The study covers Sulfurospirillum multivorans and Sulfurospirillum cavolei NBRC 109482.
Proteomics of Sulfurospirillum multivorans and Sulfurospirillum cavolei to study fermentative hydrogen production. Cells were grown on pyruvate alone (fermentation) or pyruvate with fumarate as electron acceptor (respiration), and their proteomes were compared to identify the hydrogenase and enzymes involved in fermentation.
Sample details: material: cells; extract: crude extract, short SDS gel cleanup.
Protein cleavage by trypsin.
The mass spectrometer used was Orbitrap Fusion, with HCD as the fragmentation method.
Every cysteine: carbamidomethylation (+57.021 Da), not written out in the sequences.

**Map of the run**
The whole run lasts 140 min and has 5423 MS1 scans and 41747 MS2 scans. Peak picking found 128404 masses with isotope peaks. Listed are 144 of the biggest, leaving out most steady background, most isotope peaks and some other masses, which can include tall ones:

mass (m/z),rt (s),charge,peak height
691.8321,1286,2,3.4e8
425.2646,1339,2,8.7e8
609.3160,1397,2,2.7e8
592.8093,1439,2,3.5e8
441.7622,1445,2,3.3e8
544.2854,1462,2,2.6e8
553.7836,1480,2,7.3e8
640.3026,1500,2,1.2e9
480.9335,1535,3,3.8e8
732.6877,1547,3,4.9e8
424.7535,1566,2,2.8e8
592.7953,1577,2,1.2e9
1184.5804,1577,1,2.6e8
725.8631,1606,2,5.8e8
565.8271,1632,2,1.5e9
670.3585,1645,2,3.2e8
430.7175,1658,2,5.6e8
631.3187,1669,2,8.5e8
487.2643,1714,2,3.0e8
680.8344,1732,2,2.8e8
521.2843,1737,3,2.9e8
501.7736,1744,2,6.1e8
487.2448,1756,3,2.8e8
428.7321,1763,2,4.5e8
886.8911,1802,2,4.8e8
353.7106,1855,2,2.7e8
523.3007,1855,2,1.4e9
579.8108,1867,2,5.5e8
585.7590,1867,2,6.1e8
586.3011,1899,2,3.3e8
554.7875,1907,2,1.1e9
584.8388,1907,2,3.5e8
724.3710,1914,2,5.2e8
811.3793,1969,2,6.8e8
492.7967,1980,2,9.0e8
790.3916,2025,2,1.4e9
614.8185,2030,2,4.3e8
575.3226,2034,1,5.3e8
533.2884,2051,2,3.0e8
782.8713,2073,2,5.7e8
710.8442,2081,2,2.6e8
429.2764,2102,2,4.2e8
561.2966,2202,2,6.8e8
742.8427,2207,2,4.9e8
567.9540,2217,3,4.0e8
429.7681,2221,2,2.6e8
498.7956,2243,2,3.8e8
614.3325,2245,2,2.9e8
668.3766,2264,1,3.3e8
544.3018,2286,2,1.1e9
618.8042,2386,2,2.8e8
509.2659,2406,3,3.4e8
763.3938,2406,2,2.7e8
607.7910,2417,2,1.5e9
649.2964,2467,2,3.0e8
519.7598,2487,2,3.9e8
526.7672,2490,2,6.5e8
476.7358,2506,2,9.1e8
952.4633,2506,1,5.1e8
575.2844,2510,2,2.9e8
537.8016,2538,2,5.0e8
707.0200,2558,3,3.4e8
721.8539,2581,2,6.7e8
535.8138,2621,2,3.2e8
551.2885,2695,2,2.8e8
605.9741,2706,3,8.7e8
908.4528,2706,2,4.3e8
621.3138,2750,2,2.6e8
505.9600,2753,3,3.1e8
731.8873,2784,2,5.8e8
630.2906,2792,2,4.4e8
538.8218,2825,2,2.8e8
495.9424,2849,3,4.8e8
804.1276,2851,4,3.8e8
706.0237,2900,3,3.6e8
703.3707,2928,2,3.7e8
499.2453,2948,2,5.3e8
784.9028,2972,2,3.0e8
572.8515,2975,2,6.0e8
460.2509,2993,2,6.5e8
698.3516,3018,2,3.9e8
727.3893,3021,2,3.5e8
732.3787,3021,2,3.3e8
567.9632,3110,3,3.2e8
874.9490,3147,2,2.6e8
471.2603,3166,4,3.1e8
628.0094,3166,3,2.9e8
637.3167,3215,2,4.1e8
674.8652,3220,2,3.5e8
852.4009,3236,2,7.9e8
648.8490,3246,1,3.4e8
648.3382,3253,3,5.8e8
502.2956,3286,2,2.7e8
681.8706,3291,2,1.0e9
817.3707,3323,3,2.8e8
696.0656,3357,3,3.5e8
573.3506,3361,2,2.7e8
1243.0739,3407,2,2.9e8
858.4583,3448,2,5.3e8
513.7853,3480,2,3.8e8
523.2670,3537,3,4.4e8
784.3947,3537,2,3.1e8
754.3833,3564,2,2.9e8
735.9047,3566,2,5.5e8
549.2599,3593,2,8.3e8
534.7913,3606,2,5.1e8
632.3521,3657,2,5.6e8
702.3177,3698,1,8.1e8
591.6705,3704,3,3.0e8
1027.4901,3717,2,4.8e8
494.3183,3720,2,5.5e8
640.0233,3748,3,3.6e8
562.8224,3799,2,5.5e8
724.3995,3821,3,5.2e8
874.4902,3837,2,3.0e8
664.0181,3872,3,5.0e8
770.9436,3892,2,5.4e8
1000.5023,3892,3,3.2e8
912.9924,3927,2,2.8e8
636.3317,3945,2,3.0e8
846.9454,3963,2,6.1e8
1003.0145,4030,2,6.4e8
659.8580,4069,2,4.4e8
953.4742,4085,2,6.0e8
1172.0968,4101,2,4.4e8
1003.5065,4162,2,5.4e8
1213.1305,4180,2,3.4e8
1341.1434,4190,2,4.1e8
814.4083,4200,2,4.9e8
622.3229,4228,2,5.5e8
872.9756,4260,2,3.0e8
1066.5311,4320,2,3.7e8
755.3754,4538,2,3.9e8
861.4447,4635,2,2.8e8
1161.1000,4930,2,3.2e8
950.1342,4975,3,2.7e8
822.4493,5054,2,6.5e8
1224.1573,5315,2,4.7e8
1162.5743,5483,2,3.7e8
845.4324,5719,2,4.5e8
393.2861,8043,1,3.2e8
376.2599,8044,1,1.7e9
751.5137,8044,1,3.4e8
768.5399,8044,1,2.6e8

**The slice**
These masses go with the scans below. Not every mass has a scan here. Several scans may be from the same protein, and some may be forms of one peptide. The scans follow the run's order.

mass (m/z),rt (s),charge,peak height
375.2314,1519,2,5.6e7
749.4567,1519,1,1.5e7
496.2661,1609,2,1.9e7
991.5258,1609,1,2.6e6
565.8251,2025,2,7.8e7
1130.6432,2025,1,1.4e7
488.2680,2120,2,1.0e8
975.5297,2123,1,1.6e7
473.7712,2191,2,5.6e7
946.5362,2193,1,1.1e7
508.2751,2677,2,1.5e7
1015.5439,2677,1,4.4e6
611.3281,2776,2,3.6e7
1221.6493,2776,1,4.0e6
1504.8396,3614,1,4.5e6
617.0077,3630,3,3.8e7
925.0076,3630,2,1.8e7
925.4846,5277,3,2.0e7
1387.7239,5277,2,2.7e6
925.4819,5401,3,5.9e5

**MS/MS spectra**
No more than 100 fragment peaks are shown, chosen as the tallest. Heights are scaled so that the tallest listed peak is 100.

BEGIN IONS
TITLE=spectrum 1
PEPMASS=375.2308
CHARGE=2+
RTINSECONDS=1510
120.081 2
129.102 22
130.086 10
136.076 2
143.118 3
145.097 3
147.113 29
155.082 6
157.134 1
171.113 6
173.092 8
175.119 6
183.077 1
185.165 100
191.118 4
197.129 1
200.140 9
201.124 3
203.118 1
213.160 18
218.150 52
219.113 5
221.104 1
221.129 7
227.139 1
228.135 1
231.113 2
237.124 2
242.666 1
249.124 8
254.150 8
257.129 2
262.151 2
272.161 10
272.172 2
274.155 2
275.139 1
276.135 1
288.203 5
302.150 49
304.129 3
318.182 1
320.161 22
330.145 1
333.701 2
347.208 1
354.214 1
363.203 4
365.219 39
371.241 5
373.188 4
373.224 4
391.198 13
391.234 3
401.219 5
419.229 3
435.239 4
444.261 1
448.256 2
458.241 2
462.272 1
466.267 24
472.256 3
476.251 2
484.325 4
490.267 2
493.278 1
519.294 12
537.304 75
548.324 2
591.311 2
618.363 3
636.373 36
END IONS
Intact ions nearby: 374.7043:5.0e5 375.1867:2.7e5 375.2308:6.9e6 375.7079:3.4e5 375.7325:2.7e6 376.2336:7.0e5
Matched peaks: 147.113 y1 +K; 218.150 y2 +A; 365.219 y3 +F; 466.267 y4 +T; 537.304 y5 +A; 636.373 y6 +V; 213.160 b2 +IV; 129.102 y1-H2O; 130.086 y1-NH3; 200.140 y2-H2O; 201.124 y2-NH3; 347.208 y3-H2O; 448.256 y4-H2O; 519.294 y5-H2O; 618.363 y6-H2O; 185.165 a2; 143.118 internal-VA-CO; 145.097 internal-AT-CO; 155.082 internal-AT-H2O; 171.113 internal-VA; 173.092 internal-AT; 191.118 internal-FA-CO; 219.113 internal-FA; 221.129 internal-TF-CO; 231.113 internal-TF-H2O; 249.124 internal-TF; 254.150 internal-VAT-H2O; 272.161 internal-VAT; 302.150 internal-ATF-H2O; 320.161 internal-ATF; 391.198 internal-ATFA; 419.229 internal-VATF; 120.081 imm. F
Top hit: IVATFAK
Estimated confidence: confident, 99%
Other contenders: n/a
Source protein: Large ribosomal subunit protein uL10 (rplJ, A0AA86AJS8)

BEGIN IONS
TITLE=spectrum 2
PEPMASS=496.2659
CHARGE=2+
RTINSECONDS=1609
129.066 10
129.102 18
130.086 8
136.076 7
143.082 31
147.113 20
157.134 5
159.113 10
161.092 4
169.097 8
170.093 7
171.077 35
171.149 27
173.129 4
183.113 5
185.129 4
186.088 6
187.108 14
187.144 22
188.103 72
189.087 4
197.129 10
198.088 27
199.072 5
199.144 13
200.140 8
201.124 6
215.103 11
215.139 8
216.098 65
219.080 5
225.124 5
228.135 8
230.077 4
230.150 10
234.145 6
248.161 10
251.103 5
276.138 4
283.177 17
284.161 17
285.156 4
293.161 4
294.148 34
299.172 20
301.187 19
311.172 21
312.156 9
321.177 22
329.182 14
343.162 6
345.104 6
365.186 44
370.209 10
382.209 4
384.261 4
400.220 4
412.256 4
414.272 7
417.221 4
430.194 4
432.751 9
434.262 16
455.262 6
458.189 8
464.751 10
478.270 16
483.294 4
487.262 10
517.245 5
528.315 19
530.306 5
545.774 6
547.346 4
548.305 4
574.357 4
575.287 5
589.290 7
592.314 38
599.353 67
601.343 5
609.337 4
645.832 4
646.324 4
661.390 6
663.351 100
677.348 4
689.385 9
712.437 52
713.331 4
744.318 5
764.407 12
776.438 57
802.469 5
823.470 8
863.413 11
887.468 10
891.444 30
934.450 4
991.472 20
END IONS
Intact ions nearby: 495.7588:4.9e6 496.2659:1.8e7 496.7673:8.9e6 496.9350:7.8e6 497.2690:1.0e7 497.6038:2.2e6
Matched peaks: 147.113 y1 +K; 294.148 y2 +M(ox); 365.186 y3 +A; 478.270 y4 +I; 592.314 y5 +N; 663.351 y6 +A; 776.438 y7 +L; 216.098 b2 +NT; 329.182 b3 +L; 400.220 b4 +A; 129.102 y1-H2O; 130.086 y1-NH3; 230.150 y2-CH4SO; 276.138 y2-H2O; 414.272 y4-CH4SO; 528.315 y5-CH4SO; 575.287 y5-NH3; 599.353 y6-CH4SO; 646.324 y6-NH3; 712.437 y7-CH4SO; 198.088 b2-H2O; 199.072 b2-NH3; 311.172 b3-H2O; 312.156 b3-NH3; 382.209 b4-H2O; 609.337 b6-H2O; 188.103 a2; 301.187 a3; 487.262 p-H2O^2; 157.134 internal-LA-CO; 185.129 internal-LA; 186.088 internal-AN; 187.144 internal-TL-CO; 197.129 internal-TL-H2O; 200.140 internal-NI-CO; 215.139 internal-TL; 219.080 internal-AM(ox); 228.135 internal-NI; 299.172 internal-LAN; 370.209 internal-ANIA; 412.256 internal-LANI
Top hit: NTLANIAM(ox)K
Estimated confidence: confident, 99%
Other contenders: n/a
Source protein: Large ribosomal subunit protein uL10 (rplJ, A0AA86AJS8)
Probably mixed in: VVISVGAGEEGKDTK, charge 3, m/z 496.93; its peaks: 199.144 b2; 248.161 y2; 548.305 y5; 677.348 y6; 863.413 y8; 934.450 y9; 991.472 y10

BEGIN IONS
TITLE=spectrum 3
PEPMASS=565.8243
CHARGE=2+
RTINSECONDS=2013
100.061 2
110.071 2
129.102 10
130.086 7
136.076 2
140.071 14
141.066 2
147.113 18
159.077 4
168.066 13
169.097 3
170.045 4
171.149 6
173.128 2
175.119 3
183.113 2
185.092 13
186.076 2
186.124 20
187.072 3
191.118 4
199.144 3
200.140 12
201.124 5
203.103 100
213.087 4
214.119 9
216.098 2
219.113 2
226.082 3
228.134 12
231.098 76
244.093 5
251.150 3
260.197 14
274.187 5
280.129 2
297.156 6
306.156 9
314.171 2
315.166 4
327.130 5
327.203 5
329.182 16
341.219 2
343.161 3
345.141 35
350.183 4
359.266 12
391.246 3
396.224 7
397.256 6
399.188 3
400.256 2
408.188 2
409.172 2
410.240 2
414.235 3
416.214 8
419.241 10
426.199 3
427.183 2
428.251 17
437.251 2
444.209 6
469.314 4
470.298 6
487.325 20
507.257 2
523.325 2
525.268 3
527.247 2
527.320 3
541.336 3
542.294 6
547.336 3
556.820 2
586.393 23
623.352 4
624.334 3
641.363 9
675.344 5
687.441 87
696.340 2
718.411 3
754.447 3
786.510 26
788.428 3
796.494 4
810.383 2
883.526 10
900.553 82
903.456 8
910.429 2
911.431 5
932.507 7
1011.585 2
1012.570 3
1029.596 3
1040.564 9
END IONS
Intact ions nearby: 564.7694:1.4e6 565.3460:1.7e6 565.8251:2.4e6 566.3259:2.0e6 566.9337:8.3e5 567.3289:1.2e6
Matched peaks: 147.113 y1 +K; 260.197 y2 +I; 359.266 y3 +V; 487.325 y4 +Q; 586.393 y5 +V; 687.441 y6 +T; 786.510 y7 +V; 900.553 y8 +N; 1029.596 y9 +E; 231.098 b2 +TE; 345.141 b3 +N; 444.209 b4 +V; 129.102 y1-H2O; 130.086 y1-NH3; 469.314 y4-H2O; 470.298 y4-NH3; 883.526 y8-NH3; 1011.585 y9-H2O; 1012.570 y9-NH3; 213.087 b2-H2O; 327.130 b3-H2O; 426.199 b4-H2O; 427.183 b4-NH3; 527.247 b5-H2O; 203.103 a2; 416.214 a4; 556.820 p-H2O^2; 173.128 internal-VT-CO; 183.113 internal-VT-H2O; 186.124 internal-NV-CO; 200.140 internal-VQ-CO; 201.124 internal-VT; 214.119 internal-NV; 216.098 internal-EN-CO; 226.082 internal-EN-H2O; 228.134 internal-VQ; 244.093 internal-EN; 297.156 internal-NVT-H2O; 315.166 internal-NVT; 327.203 internal-VQV; 329.182 internal-TVQ; 341.219 internal-QVI; 343.161 internal-ENV; 414.235 internal-NVTV; 428.251 internal-VTVQ
Top hit: TENVTVQVIK
Estimated confidence: confident, 99%
Other contenders: n/a
Source protein: Large ribosomal subunit protein uL10 (rplJ, A0AA86AJS8)

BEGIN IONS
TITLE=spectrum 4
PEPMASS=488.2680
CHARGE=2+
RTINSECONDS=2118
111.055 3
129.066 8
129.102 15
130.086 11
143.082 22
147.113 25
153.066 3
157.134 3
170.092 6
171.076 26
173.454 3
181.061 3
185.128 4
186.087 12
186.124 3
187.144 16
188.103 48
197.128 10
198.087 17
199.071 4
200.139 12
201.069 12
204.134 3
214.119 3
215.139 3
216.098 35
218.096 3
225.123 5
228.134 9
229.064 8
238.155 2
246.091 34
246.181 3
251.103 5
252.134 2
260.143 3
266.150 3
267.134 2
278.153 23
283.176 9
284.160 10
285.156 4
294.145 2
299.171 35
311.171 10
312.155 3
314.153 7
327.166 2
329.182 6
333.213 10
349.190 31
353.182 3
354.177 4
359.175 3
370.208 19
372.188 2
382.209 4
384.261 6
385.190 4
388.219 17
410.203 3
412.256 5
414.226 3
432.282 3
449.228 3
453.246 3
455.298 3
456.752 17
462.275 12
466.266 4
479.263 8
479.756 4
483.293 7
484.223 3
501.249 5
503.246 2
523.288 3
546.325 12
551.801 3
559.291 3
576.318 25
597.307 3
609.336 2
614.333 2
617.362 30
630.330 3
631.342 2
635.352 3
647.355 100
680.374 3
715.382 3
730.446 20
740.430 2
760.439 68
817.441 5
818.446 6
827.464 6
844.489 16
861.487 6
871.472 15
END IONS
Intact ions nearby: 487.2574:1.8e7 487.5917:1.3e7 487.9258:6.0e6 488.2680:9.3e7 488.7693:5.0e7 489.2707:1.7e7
Relative to scan 2, this peptide measures about 16.00 Da lighter. Recurring here: scan 2's b2, b3 and y1. Shifted by that mass: that scan's y2 to 278.153, y3 to 349.190, y4 to 462.275, y5 to 576.318, y6 to 647.355.
Matched peaks: 147.113 y1 +K; 278.153 y2 +M; 349.190 y3 +A; 462.275 y4 +I; 576.318 y5 +N; 647.355 y6 +A; 760.439 y7 +L; 861.487 y8 +T; 216.098 b2 +NT; 329.182 b3 +L; 129.102 y1-H2O; 130.086 y1-NH3; 260.143 y2-H2O; 559.291 y5-NH3; 630.330 y6-NH3; 198.087 b2-H2O; 199.071 b2-NH3; 311.171 b3-H2O; 312.155 b3-NH3; 382.209 b4-H2O; 609.336 b6-H2O; 680.374 b7-H2O; 188.103 a2; 479.263 p-H2O^2; 479.756 p-NH3^2; 157.134 internal-LA-CO; 185.128 internal-LA; 186.087 internal-AN; 187.144 internal-TL-CO; 197.128 internal-TL-H2O; 200.139 internal-NI-CO; 215.139 internal-TL; 228.134 internal-NI; 299.171 internal-LAN; 370.208 internal-ANIA; 412.256 internal-LANI
Top hit: NTLANIAMK
Estimated confidence: confident, 99%
Other contenders: n/a
Source protein: Large ribosomal subunit protein uL10 (rplJ, A0AA86AJS8)

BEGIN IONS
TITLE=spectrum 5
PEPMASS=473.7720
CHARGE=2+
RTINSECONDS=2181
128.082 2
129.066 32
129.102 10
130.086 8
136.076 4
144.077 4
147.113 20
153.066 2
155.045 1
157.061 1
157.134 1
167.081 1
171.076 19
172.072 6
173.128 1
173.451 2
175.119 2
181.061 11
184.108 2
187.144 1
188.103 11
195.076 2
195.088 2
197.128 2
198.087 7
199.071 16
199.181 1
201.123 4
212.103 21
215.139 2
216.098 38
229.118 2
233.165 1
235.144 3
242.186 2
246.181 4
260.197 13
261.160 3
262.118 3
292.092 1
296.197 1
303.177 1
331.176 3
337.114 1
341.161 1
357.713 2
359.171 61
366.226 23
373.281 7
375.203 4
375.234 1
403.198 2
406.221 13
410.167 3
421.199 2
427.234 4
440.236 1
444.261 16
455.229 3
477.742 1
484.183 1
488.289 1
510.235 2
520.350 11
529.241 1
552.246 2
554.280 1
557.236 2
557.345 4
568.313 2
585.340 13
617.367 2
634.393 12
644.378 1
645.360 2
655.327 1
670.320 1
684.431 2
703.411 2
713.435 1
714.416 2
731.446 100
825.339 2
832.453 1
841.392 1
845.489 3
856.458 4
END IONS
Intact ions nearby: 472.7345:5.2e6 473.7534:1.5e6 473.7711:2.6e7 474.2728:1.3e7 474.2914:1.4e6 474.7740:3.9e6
Matched peaks: 147.113 y1 +K; 260.197 y2 +I; 373.281 y3 +I; 520.350 y4 +F; 634.393 y5 +N; 731.446 y6 +P; 366.226 y6^2; 845.489 y7 +N; 216.098 b2 +TN; 129.102 y1-H2O; 130.086 y1-NH3; 242.186 y2-H2O; 617.367 y5-NH3; 714.416 y6-NH3; 357.713 y6-NH3^2; 198.087 b2-H2O; 199.071 b2-NH3; 410.167 b4-NH3; 557.236 b5-NH3; 670.320 b6-NH3; 188.103 a2; 184.108 internal-NP-CO; 212.103 internal-NP; 233.165 internal-FI-CO; 261.160 internal-FI; 262.118 internal-NF; 359.171 internal-PNF; 375.203 internal-NFI; 488.289 internal-NFII; 585.340 internal-PNFII
Top hit: TNPNFIIK
Estimated confidence: confident, 99%
Other contenders: n/a
Source protein: Large ribosomal subunit protein uL10 (rplJ, A0AA86AJS8)

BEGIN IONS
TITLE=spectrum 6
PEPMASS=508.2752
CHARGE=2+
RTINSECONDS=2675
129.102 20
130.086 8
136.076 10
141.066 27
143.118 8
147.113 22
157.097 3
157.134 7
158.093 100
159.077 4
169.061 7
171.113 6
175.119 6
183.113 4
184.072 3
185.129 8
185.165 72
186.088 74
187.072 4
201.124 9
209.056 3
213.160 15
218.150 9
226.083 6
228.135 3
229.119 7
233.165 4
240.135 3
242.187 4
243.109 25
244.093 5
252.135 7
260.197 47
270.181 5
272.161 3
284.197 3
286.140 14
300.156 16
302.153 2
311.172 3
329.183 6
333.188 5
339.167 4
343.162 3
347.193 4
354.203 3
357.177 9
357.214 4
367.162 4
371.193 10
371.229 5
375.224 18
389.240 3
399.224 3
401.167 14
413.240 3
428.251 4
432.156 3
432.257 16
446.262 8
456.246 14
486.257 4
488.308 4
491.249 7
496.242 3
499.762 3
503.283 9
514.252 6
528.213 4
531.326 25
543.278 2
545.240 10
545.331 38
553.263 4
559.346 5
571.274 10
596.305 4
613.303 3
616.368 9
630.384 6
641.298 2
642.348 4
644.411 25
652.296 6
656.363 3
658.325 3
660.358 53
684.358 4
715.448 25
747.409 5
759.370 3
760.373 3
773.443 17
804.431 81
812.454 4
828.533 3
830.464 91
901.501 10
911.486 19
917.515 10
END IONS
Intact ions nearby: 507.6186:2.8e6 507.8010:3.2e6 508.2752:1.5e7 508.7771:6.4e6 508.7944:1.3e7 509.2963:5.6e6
Matched peaks: 147.113 y1 +K; 260.197 y2 +L; 375.224 y3 +D; 488.308 y4 +L; 545.331 y5 +G; 660.358 y6 +D; 773.443 y7 +L; 830.464 y8 +G; 901.501 y9 +A; 186.088 b2 +NA; 243.109 b3 +G; 129.102 y1-H2O; 130.086 y1-NH3; 242.187 y2-H2O; 357.214 y3-H2O; 642.348 y6-H2O; 812.454 y8-H2O; 169.061 b2-NH3; 226.083 b3-NH3; 339.167 b4-NH3; 158.093 a2; 499.762 p-NH3^2; 143.118 internal-GL-CO; 171.113 internal-GL; 201.124 internal-LD-CO; 229.119 internal-LD; 286.140 internal-GLD; 343.162 internal-GLDG; 357.177 internal-AGLD; 399.224 internal-LDGL; 401.167 internal-DGLD
Top hit: NAGLDGLDLK
Estimated confidence: confident, 99%
Other contenders: n/a
Source protein: Large ribosomal subunit protein uL10 (rplJ, A0AA86AJS8)
Probably mixed in: VIGMINEIK, charge 2, m/z 508.79; its peaks: 213.160 b2; 270.181 b3; 389.240 y3; 503.283 y4; 616.368 y5; 747.409 y6; 804.431 y7; 917.515 y8

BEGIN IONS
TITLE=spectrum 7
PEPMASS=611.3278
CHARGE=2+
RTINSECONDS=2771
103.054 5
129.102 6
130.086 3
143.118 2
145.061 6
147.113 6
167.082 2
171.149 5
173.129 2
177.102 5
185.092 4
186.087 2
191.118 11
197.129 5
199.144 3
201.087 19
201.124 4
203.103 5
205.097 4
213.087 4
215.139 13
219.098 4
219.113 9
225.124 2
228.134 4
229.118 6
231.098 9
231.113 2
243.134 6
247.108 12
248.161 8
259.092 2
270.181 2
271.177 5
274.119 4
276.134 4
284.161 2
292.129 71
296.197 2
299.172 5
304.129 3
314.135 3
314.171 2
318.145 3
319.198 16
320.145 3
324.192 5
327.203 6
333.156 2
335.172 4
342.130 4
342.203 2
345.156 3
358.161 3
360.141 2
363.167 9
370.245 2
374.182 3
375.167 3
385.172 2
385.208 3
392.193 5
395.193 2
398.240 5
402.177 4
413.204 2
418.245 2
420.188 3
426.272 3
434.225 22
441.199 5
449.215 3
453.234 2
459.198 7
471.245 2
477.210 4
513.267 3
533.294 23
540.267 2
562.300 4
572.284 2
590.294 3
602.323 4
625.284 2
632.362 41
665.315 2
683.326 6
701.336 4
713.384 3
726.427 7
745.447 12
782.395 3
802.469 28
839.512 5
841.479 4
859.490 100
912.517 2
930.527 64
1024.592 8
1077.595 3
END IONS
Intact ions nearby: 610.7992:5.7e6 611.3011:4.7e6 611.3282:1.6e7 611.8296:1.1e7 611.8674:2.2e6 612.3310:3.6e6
Matched peaks: 147.113 y1 +K; 248.161 y2 +T; 319.198 y3 +A; 434.225 y4 +D; 533.294 y5 +V; 632.362 y6 +V; 745.447 y7 +I; 802.469 y8 +G; 859.490 y9 +G; 930.527 y10 +A; 1077.595 y11 +F; 145.061 b2 +SG; 292.129 b3 +F; 363.167 b4 +A; 420.188 b5 +G; 477.210 b6 +G; 590.294 b7 +I; 129.102 y1-H2O; 130.086 y1-NH3; 841.479 y9-H2O; 912.517 y10-H2O; 274.119 b3-H2O; 345.156 b4-H2O; 402.177 b5-H2O; 459.198 b6-H2O; 572.284 b7-H2O; 335.172 a4; 392.193 a5; 449.215 a6; 562.300 a7; 602.323 p-H2O^2; 171.149 internal-VV-CO; 177.102 internal-GF-CO; 186.087 internal-AGG; 191.118 internal-FA-CO; 199.144 internal-VV; 205.097 internal-GF; 219.113 internal-FA; 228.134 internal-GGI; 270.181 internal-GIV; 276.134 internal-GFA; 299.172 internal-AGGI; 314.171 internal-VVD; 327.203 internal-GGIV; 333.156 internal-GFAG; 385.208 internal-VVDA
Top hit: SGFAGGIVVDATK
Estimated confidence: confident, 99%
Other contenders: n/a
Source protein: Large ribosomal subunit protein uL10 (rplJ, A0AA86AJS8)
Probably mixed in: EIVEETVTTEA, charge 2, m/z 610.80; its peaks: 219.098 y2; 243.134 b2; 320.145 y3; 342.203 b3; 471.245 b4; 701.336 b6

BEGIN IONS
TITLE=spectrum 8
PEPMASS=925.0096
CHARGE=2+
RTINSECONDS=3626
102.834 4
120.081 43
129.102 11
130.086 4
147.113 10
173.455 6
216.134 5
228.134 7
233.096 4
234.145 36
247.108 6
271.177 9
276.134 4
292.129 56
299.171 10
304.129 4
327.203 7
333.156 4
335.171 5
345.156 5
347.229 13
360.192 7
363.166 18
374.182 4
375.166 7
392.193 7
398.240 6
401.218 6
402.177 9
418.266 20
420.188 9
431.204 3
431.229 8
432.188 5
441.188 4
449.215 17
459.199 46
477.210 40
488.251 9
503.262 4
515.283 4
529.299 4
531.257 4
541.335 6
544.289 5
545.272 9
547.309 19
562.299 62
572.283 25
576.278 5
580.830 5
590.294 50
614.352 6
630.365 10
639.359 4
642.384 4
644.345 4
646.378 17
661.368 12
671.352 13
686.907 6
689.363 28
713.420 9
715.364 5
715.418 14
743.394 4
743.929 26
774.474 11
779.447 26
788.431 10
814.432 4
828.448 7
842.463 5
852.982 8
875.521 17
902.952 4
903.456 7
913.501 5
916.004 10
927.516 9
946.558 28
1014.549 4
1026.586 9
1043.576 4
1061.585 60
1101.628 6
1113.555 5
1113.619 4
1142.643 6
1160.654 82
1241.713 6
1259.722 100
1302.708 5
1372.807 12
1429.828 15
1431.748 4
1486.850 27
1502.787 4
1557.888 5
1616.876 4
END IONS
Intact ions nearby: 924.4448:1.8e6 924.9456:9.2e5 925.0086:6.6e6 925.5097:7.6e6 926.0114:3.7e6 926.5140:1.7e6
Compared with scan 7, this peptide measures about 627.36 Da heavier. Recurring here: scan 7's b3, b4, b5, b6, b7 and y1. Moved by the same mass: that scan's y2 to 875.521 (y8 here), y3 to 946.558 (y9 here), y4 to 1061.585 (y10 here), y5 to 1160.654 (y11 here), y6 to 1259.722 (y12 here).
Matched peaks: 147.113 y1 +K; 234.145 y2 +S; 347.229 y3 +L; 418.266 y4 +A; 547.309 y5 +E; 646.378 y6 +V; 774.474 y7 +K; 875.521 y8 +T; 946.558 y9 +A; 1061.585 y10 +D; 1160.654 y11 +V; 580.830 y11^2; 1259.722 y12 +V; 630.365 y12^2; 1372.807 y13 +I; 686.907 y13^2; 1429.828 y14 +G; 715.418 y14^2; 1486.850 y15 +G; 743.929 y15^2; 1557.888 y16 +A; 779.447 y16^2; 852.982 y17^2 +F; 292.129 b3 +SGF; 363.166 b4 +A; 420.188 b5 +G; 477.210 b6 +G; 590.294 b7 +I; 689.363 b8 +V; 788.431 b9 +V; 903.456 b10 +D; 1302.708 b14; 1431.748 b15 +E; 1502.787 b16 +A; 129.102 y1-H2O; 130.086 y1-NH3; 216.134 y2-H2O; 529.299 y5-H2O; 1043.576 y10-H2O; 1142.643 y11-H2O; 1241.713 y12-H2O; 345.156 b4-H2O; 402.177 b5-H2O; 459.199 b6-H2O; 572.283 b7-H2O; 671.352 b8-H2O; 335.171 a4; 392.193 a5; 449.215 a6; 562.299 a7; 661.368 a8; 916.004 p-H2O^2; 228.134 internal-GGI; 276.134 internal-GFA; 299.171 internal-AGGI; 327.203 internal-GGIV; 333.156 internal-GFAG; 120.081 imm. F
Top hit: SGFAGGIVVDATKVEALSK
Estimated confidence: confident, 99%
Other contenders: n/a
Source protein: Large ribosomal subunit protein uL10 (rplJ, A0AA86AJS8)

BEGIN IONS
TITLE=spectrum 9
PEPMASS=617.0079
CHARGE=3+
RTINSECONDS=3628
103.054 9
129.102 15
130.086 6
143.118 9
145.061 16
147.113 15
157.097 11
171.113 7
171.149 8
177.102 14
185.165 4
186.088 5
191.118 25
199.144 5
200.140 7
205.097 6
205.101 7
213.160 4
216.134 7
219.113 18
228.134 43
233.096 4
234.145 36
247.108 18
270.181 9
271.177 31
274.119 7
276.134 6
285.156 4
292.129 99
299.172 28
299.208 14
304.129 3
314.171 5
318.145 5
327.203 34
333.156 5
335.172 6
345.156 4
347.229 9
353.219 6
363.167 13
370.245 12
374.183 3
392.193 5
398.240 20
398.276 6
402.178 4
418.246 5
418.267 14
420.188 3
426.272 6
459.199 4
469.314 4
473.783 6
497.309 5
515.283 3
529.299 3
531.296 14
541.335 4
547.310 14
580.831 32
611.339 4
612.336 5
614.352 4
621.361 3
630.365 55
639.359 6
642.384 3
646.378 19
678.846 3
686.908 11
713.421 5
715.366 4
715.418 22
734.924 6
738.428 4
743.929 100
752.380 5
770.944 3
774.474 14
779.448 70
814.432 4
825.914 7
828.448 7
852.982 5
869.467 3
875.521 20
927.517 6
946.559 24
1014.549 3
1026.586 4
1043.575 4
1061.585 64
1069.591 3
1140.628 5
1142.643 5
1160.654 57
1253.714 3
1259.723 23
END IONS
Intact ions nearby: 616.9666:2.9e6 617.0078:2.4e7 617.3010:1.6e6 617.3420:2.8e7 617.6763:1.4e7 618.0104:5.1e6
The same neutral mass as scan 8, in a different charge state and at about the same time. Shared peaks include scan 8's y11^2, y12, y12^2, y13^2, y14^2, y15^2, y16^2 and y17^2.
Matched peaks: 147.113 y1 +K; 234.145 y2 +S; 347.229 y3 +L; 418.267 y4 +A; 547.310 y5 +E; 646.378 y6 +V; 774.474 y7 +K; 875.521 y8 +T; 946.559 y9 +A; 473.783 y9^2; 1061.585 y10 +D; 531.296 y10^2; 1160.654 y11 +V; 580.831 y11^2; 1259.723 y12 +V; 630.365 y12^2; 686.908 y13^2 +I; 715.418 y14^2 +G; 743.929 y15^2 +G; 779.448 y16^2 +A; 852.982 y17^2 +F; 145.061 b2 +SG; 292.129 b3 +F; 363.167 b4 +A; 420.188 b5 +G; 129.102 y1-H2O; 130.086 y1-NH3; 216.134 y2-H2O; 529.299 y5-H2O; 1043.575 y10-H2O; 1142.643 y11-H2O; 621.361 y12-H2O^2; 734.924 y15-H2O^2; 274.119 b3-H2O; 345.156 b4-H2O; 402.178 b5-H2O; 459.199 b6-H2O; 335.172 a4; 392.193 a5; 611.339 p-NH3^3; 143.118 internal-GI-CO; 171.113 internal-GI; 171.149 internal-VV-CO; 177.102 internal-GF-CO; 185.165 internal-IV-CO; 186.088 internal-AGG; 191.118 internal-FA-CO; 199.144 internal-VV; 205.097 internal-GF; 213.160 internal-IV; 219.113 internal-FA; 228.134 internal-GGI; 270.181 internal-GIV; 276.134 internal-GFA; 299.172 internal-AGGI; 314.171 internal-VVD; 327.203 internal-GGIV; 333.156 internal-GFAG
Top hit: SGFAGGIVVDATKVEALSK
Estimated confidence: confident, 99%
Other contenders: n/a
Source protein: Large ribosomal subunit protein uL10 (rplJ, A0AA86AJS8)

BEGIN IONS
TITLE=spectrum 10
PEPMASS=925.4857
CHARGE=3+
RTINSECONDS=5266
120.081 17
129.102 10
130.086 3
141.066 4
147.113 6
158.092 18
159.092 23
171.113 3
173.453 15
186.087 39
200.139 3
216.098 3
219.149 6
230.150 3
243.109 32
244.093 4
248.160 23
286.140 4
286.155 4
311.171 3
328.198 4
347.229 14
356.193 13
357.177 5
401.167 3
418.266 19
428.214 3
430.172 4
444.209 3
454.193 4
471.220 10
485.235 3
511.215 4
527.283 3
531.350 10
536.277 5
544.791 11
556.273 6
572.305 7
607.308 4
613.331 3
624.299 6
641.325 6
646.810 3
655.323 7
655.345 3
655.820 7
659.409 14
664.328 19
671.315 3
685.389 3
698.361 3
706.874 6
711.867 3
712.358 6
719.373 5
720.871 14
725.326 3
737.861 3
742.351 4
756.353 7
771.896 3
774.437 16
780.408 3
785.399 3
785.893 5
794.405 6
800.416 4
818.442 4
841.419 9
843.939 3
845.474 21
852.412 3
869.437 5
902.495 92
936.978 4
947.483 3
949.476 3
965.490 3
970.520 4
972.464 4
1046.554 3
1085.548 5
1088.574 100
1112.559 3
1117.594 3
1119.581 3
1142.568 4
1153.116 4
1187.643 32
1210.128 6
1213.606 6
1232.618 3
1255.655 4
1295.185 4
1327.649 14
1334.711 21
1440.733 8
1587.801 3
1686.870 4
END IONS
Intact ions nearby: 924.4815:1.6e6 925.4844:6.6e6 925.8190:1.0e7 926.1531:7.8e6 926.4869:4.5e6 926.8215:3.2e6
Relative to scan 6, the neutral mass is about 1758.90 Da heavier. The peaks in common include scan 6's b2, b3 and y1.
Matched peaks: 147.113 y1 +K; 248.160 y2 +T; 347.229 y3 +V; 418.266 y4 +A; 531.350 y5 +L; 659.409 y6 +Q; 774.437 y7 +D; 845.474 y8 +A; 902.495 y9 +G; 1088.574 y10 +W; 544.791 y10^2; 1187.643 y11 +V; 1334.711 y12 +F; 1210.128 y22^2; 1295.185 y24^2 +GL; 186.087 b2 +NA; 243.109 b3 +G; 356.193 b4 +L; 471.220 b5 +D; 641.325 b7 +GL; 756.353 b8 +D; 869.437 b9 +L; 1112.559 b11 +KD; 1213.606 b12 +T; 607.308 b12^2; 1327.649 b13 +N; 664.328 b13^2; 1440.733 b14 +I; 720.871 b14^2; 1587.801 b15 +F; 794.405 b15^2; 1686.870 b16 +V; 843.939 b16^2; 936.978 b17^2 +W; 965.490 b18^2 +G; 129.102 y1-H2O; 130.086 y1-NH3; 230.150 y2-H2O; 536.277 y10-NH3^2; 454.193 b5-NH3; 511.215 b6-NH3; 624.299 b7-NH3; 852.412 b9-NH3; 655.323 b13-H2O^2; 655.820 b13-NH3^2; 711.867 b14-H2O^2; 712.358 b14-NH3^2; 785.399 b15-H2O^2; 785.893 b15-NH3^2; 158.092 a2; 328.198 a4; 613.331 a7; 171.113 internal-GL; 216.098 internal-TN; 244.093 internal-DQ; 286.140 internal-GLD; 286.155 internal-VW; 357.177 internal-DQL; 401.167 internal-DGLD; 428.214 internal-ADQL; 430.172 internal-WGAD; 444.209 internal-DTNI; 120.081 imm. F; 159.092 imm. W
Top hit: NAGLDGLDLKDTNIFVWGADQLAVTK
Estimated confidence: confident, 99%
Other contenders: n/a
Source protein: Large ribosomal subunit protein uL10 (rplJ, A0AA86AJS8)

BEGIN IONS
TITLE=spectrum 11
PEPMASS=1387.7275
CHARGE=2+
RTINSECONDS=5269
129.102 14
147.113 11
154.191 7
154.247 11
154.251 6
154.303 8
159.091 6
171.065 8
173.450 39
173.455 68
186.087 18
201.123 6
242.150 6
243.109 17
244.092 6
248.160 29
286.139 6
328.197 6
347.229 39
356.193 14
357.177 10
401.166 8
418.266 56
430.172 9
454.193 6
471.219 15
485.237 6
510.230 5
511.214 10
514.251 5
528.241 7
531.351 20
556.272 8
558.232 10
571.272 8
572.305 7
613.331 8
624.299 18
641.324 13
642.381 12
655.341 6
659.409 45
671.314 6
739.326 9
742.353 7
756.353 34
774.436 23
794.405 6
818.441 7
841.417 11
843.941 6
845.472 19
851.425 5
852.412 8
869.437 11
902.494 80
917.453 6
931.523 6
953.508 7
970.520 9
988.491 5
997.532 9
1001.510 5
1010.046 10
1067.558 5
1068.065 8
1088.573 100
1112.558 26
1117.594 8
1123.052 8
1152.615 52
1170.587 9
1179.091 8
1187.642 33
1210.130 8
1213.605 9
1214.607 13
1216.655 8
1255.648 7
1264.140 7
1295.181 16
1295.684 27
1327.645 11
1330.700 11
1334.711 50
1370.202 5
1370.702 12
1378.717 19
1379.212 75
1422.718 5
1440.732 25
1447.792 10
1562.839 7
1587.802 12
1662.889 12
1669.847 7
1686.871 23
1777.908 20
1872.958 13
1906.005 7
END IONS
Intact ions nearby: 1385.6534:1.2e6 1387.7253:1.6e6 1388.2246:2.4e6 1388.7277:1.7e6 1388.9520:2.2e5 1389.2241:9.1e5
Same neutral mass as scan 10, at another charge and at about the same time. Shared peaks include scan 10's y7, y8, y9, y10, y11, y12, y22^2 and y24^2.
Matched peaks: 147.113 y1 +K; 248.160 y2 +T; 347.229 y3 +V; 418.266 y4 +A; 531.351 y5 +L; 659.409 y6 +Q; 774.436 y7 +D; 845.472 y8 +A; 902.494 y9 +G; 1088.573 y10 +W; 1187.642 y11 +V; 1334.711 y12 +F; 1447.792 y13 +I; 1662.889 y15 +TN; 1777.908 y16 +D; 1906.005 y17 +K; 953.508 y17^2; 1010.046 y18^2 +L; 1067.558 y19^2 +D; 1152.615 y21^2 +GL; 1210.130 y22^2 +D; 1295.181 y24^2 +GL; 1330.700 y25^2 +A; 186.087 b2 +NA; 243.109 b3 +G; 356.193 b4 +L; 471.219 b5 +D; 528.241 b6 +G; 641.324 b7 +L; 756.353 b8 +D; 869.437 b9 +L; 997.532 b10 +K; 1112.558 b11 +D; 1213.605 b12 +T; 1327.645 b13 +N; 1440.732 b14 +I; 1587.802 b15 +F; 794.405 b15^2; 1686.871 b16 +V; 843.941 b16^2; 1872.958 b17 +W; 1179.091 b22^2; 1214.607 b23^2 +A; 1264.140 b24^2 +V; 129.102 y1-H2O; 642.381 y6-NH3; 454.193 b5-NH3; 510.230 b6-H2O; 511.214 b6-NH3; 624.299 b7-NH3; 739.326 b8-NH3; 851.425 b9-H2O; 852.412 b9-NH3; 1422.718 b14-H2O; 1669.847 b16-NH3; 1170.587 b22-NH3^2; 328.197 a4; 613.331 a7; 1378.717 p-H2O^2; 1379.212 p-NH3^2; 201.123 internal-VT; 242.150 internal-QL; 244.092 internal-DQ; 286.139 internal-GLD; 357.177 internal-DQL; 401.166 internal-DGLD; 430.172 internal-WGAD; 159.091 imm. W; 1068.065 y19^2 isotope; 1295.684 y24^2 isotope
Top hit: NAGLDGLDLKDTNIFVWGADQLAVTK
Estimated confidence: confident, 99%
Other contenders: n/a
Source protein: Large ribosomal subunit protein uL10 (rplJ, A0AA86AJS8)

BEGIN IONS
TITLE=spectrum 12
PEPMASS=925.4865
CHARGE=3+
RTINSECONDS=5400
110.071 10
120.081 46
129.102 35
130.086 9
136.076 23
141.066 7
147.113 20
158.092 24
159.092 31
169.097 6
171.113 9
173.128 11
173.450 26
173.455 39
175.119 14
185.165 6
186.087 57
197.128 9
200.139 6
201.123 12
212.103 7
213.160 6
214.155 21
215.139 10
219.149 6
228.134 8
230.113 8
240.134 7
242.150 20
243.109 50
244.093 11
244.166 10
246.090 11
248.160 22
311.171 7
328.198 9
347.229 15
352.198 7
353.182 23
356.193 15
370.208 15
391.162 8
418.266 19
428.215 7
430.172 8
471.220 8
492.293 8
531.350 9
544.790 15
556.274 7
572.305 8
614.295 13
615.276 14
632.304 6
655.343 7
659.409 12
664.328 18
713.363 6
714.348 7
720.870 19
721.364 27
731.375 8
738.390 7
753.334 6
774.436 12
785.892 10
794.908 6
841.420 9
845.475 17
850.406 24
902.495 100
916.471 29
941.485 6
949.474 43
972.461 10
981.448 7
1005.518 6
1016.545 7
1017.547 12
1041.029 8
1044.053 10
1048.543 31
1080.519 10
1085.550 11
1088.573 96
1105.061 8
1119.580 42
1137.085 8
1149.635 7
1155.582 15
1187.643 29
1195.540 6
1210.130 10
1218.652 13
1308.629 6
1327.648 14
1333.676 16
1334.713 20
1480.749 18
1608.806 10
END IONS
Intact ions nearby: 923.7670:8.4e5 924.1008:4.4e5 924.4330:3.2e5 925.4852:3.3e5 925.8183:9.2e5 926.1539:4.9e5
The same precursor as scan 10, but 2 min later. Recurring here: scan 10's y7, y8, y9, y10, y10^2, y11, y12 and y22^2.
Matched peaks: 147.113 y1 +K; 248.160 y2 +T; 347.229 y3 +V; 418.266 y4 +A; 531.350 y5 +L; 659.409 y6 +Q; 774.436 y7 +D; 845.475 y8 +A; 902.495 y9 +G; 1088.573 y10 +W; 544.790 y10^2; 1187.643 y11 +V; 1334.713 y12 +F; 1210.130 y22^2; 186.087 b2 +NA; 243.109 b3 +G; 356.193 b4 +L; 471.220 b5 +D; 1327.648 b13; 664.328 b13^2; 720.870 b14^2 +I; 129.102 y1-H2O; 130.086 y1-NH3; 201.123 y4-NH3^2; 785.892 b15-NH3^2; 158.092 a2; 328.198 a4; 171.113 internal-GL; 200.139 internal-NI-CO; 214.155 internal-QL-CO; 228.134 internal-NI; 242.150 internal-QL; 244.093 internal-DQ; 428.215 internal-ADQL; 430.172 internal-WGAD; 120.081 imm. F; 159.092 imm. W
Top hit: NAGLDGLDLKDTNIFVWGADQLAVTK
Estimated confidence: confident, 99%
Other contenders: n/a
Source protein: Large ribosomal subunit protein uL10 (rplJ, A0AA86AJS8)

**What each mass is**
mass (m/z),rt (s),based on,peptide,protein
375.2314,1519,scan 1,IVATFAK,rplJ
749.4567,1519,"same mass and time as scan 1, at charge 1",IVATFAK,rplJ
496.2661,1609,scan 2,NTLANIAM(ox)K,rplJ
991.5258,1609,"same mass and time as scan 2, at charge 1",NTLANIAM(ox)K,rplJ
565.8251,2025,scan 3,TENVTVQVIK,rplJ
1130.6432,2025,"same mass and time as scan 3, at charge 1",TENVTVQVIK,rplJ
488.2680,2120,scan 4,NTLANIAMK,rplJ
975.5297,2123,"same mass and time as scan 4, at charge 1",NTLANIAMK,rplJ
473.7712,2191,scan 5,TNPNFIIK,rplJ
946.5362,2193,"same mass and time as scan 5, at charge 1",TNPNFIIK,rplJ
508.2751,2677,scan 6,NAGLDGLDLK,rplJ
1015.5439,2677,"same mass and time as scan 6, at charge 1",NAGLDGLDLK,rplJ
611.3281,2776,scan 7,SGFAGGIVVDATK,rplJ
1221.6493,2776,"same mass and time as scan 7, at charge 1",SGFAGGIVVDATK,rplJ
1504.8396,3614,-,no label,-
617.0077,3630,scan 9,SGFAGGIVVDATKVEALSK,rplJ
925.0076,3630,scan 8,SGFAGGIVVDATKVEALSK,rplJ
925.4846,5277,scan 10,NAGLDGLDLKDTNIFVWGADQLAVTK,rplJ
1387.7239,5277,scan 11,NAGLDGLDLKDTNIFVWGADQLAVTK,rplJ
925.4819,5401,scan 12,NAGLDGLDLKDTNIFVWGADQLAVTK,rplJ

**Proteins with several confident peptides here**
- Scans 1, 2, 3, 4, 5, 6, 7, 8, 9, 10, 11 and 12: 8 peptides of Large ribosomal subunit protein uL10 (rplJ, A0AA86AJS8). These scans cover residues 45-123 of its 160 residues.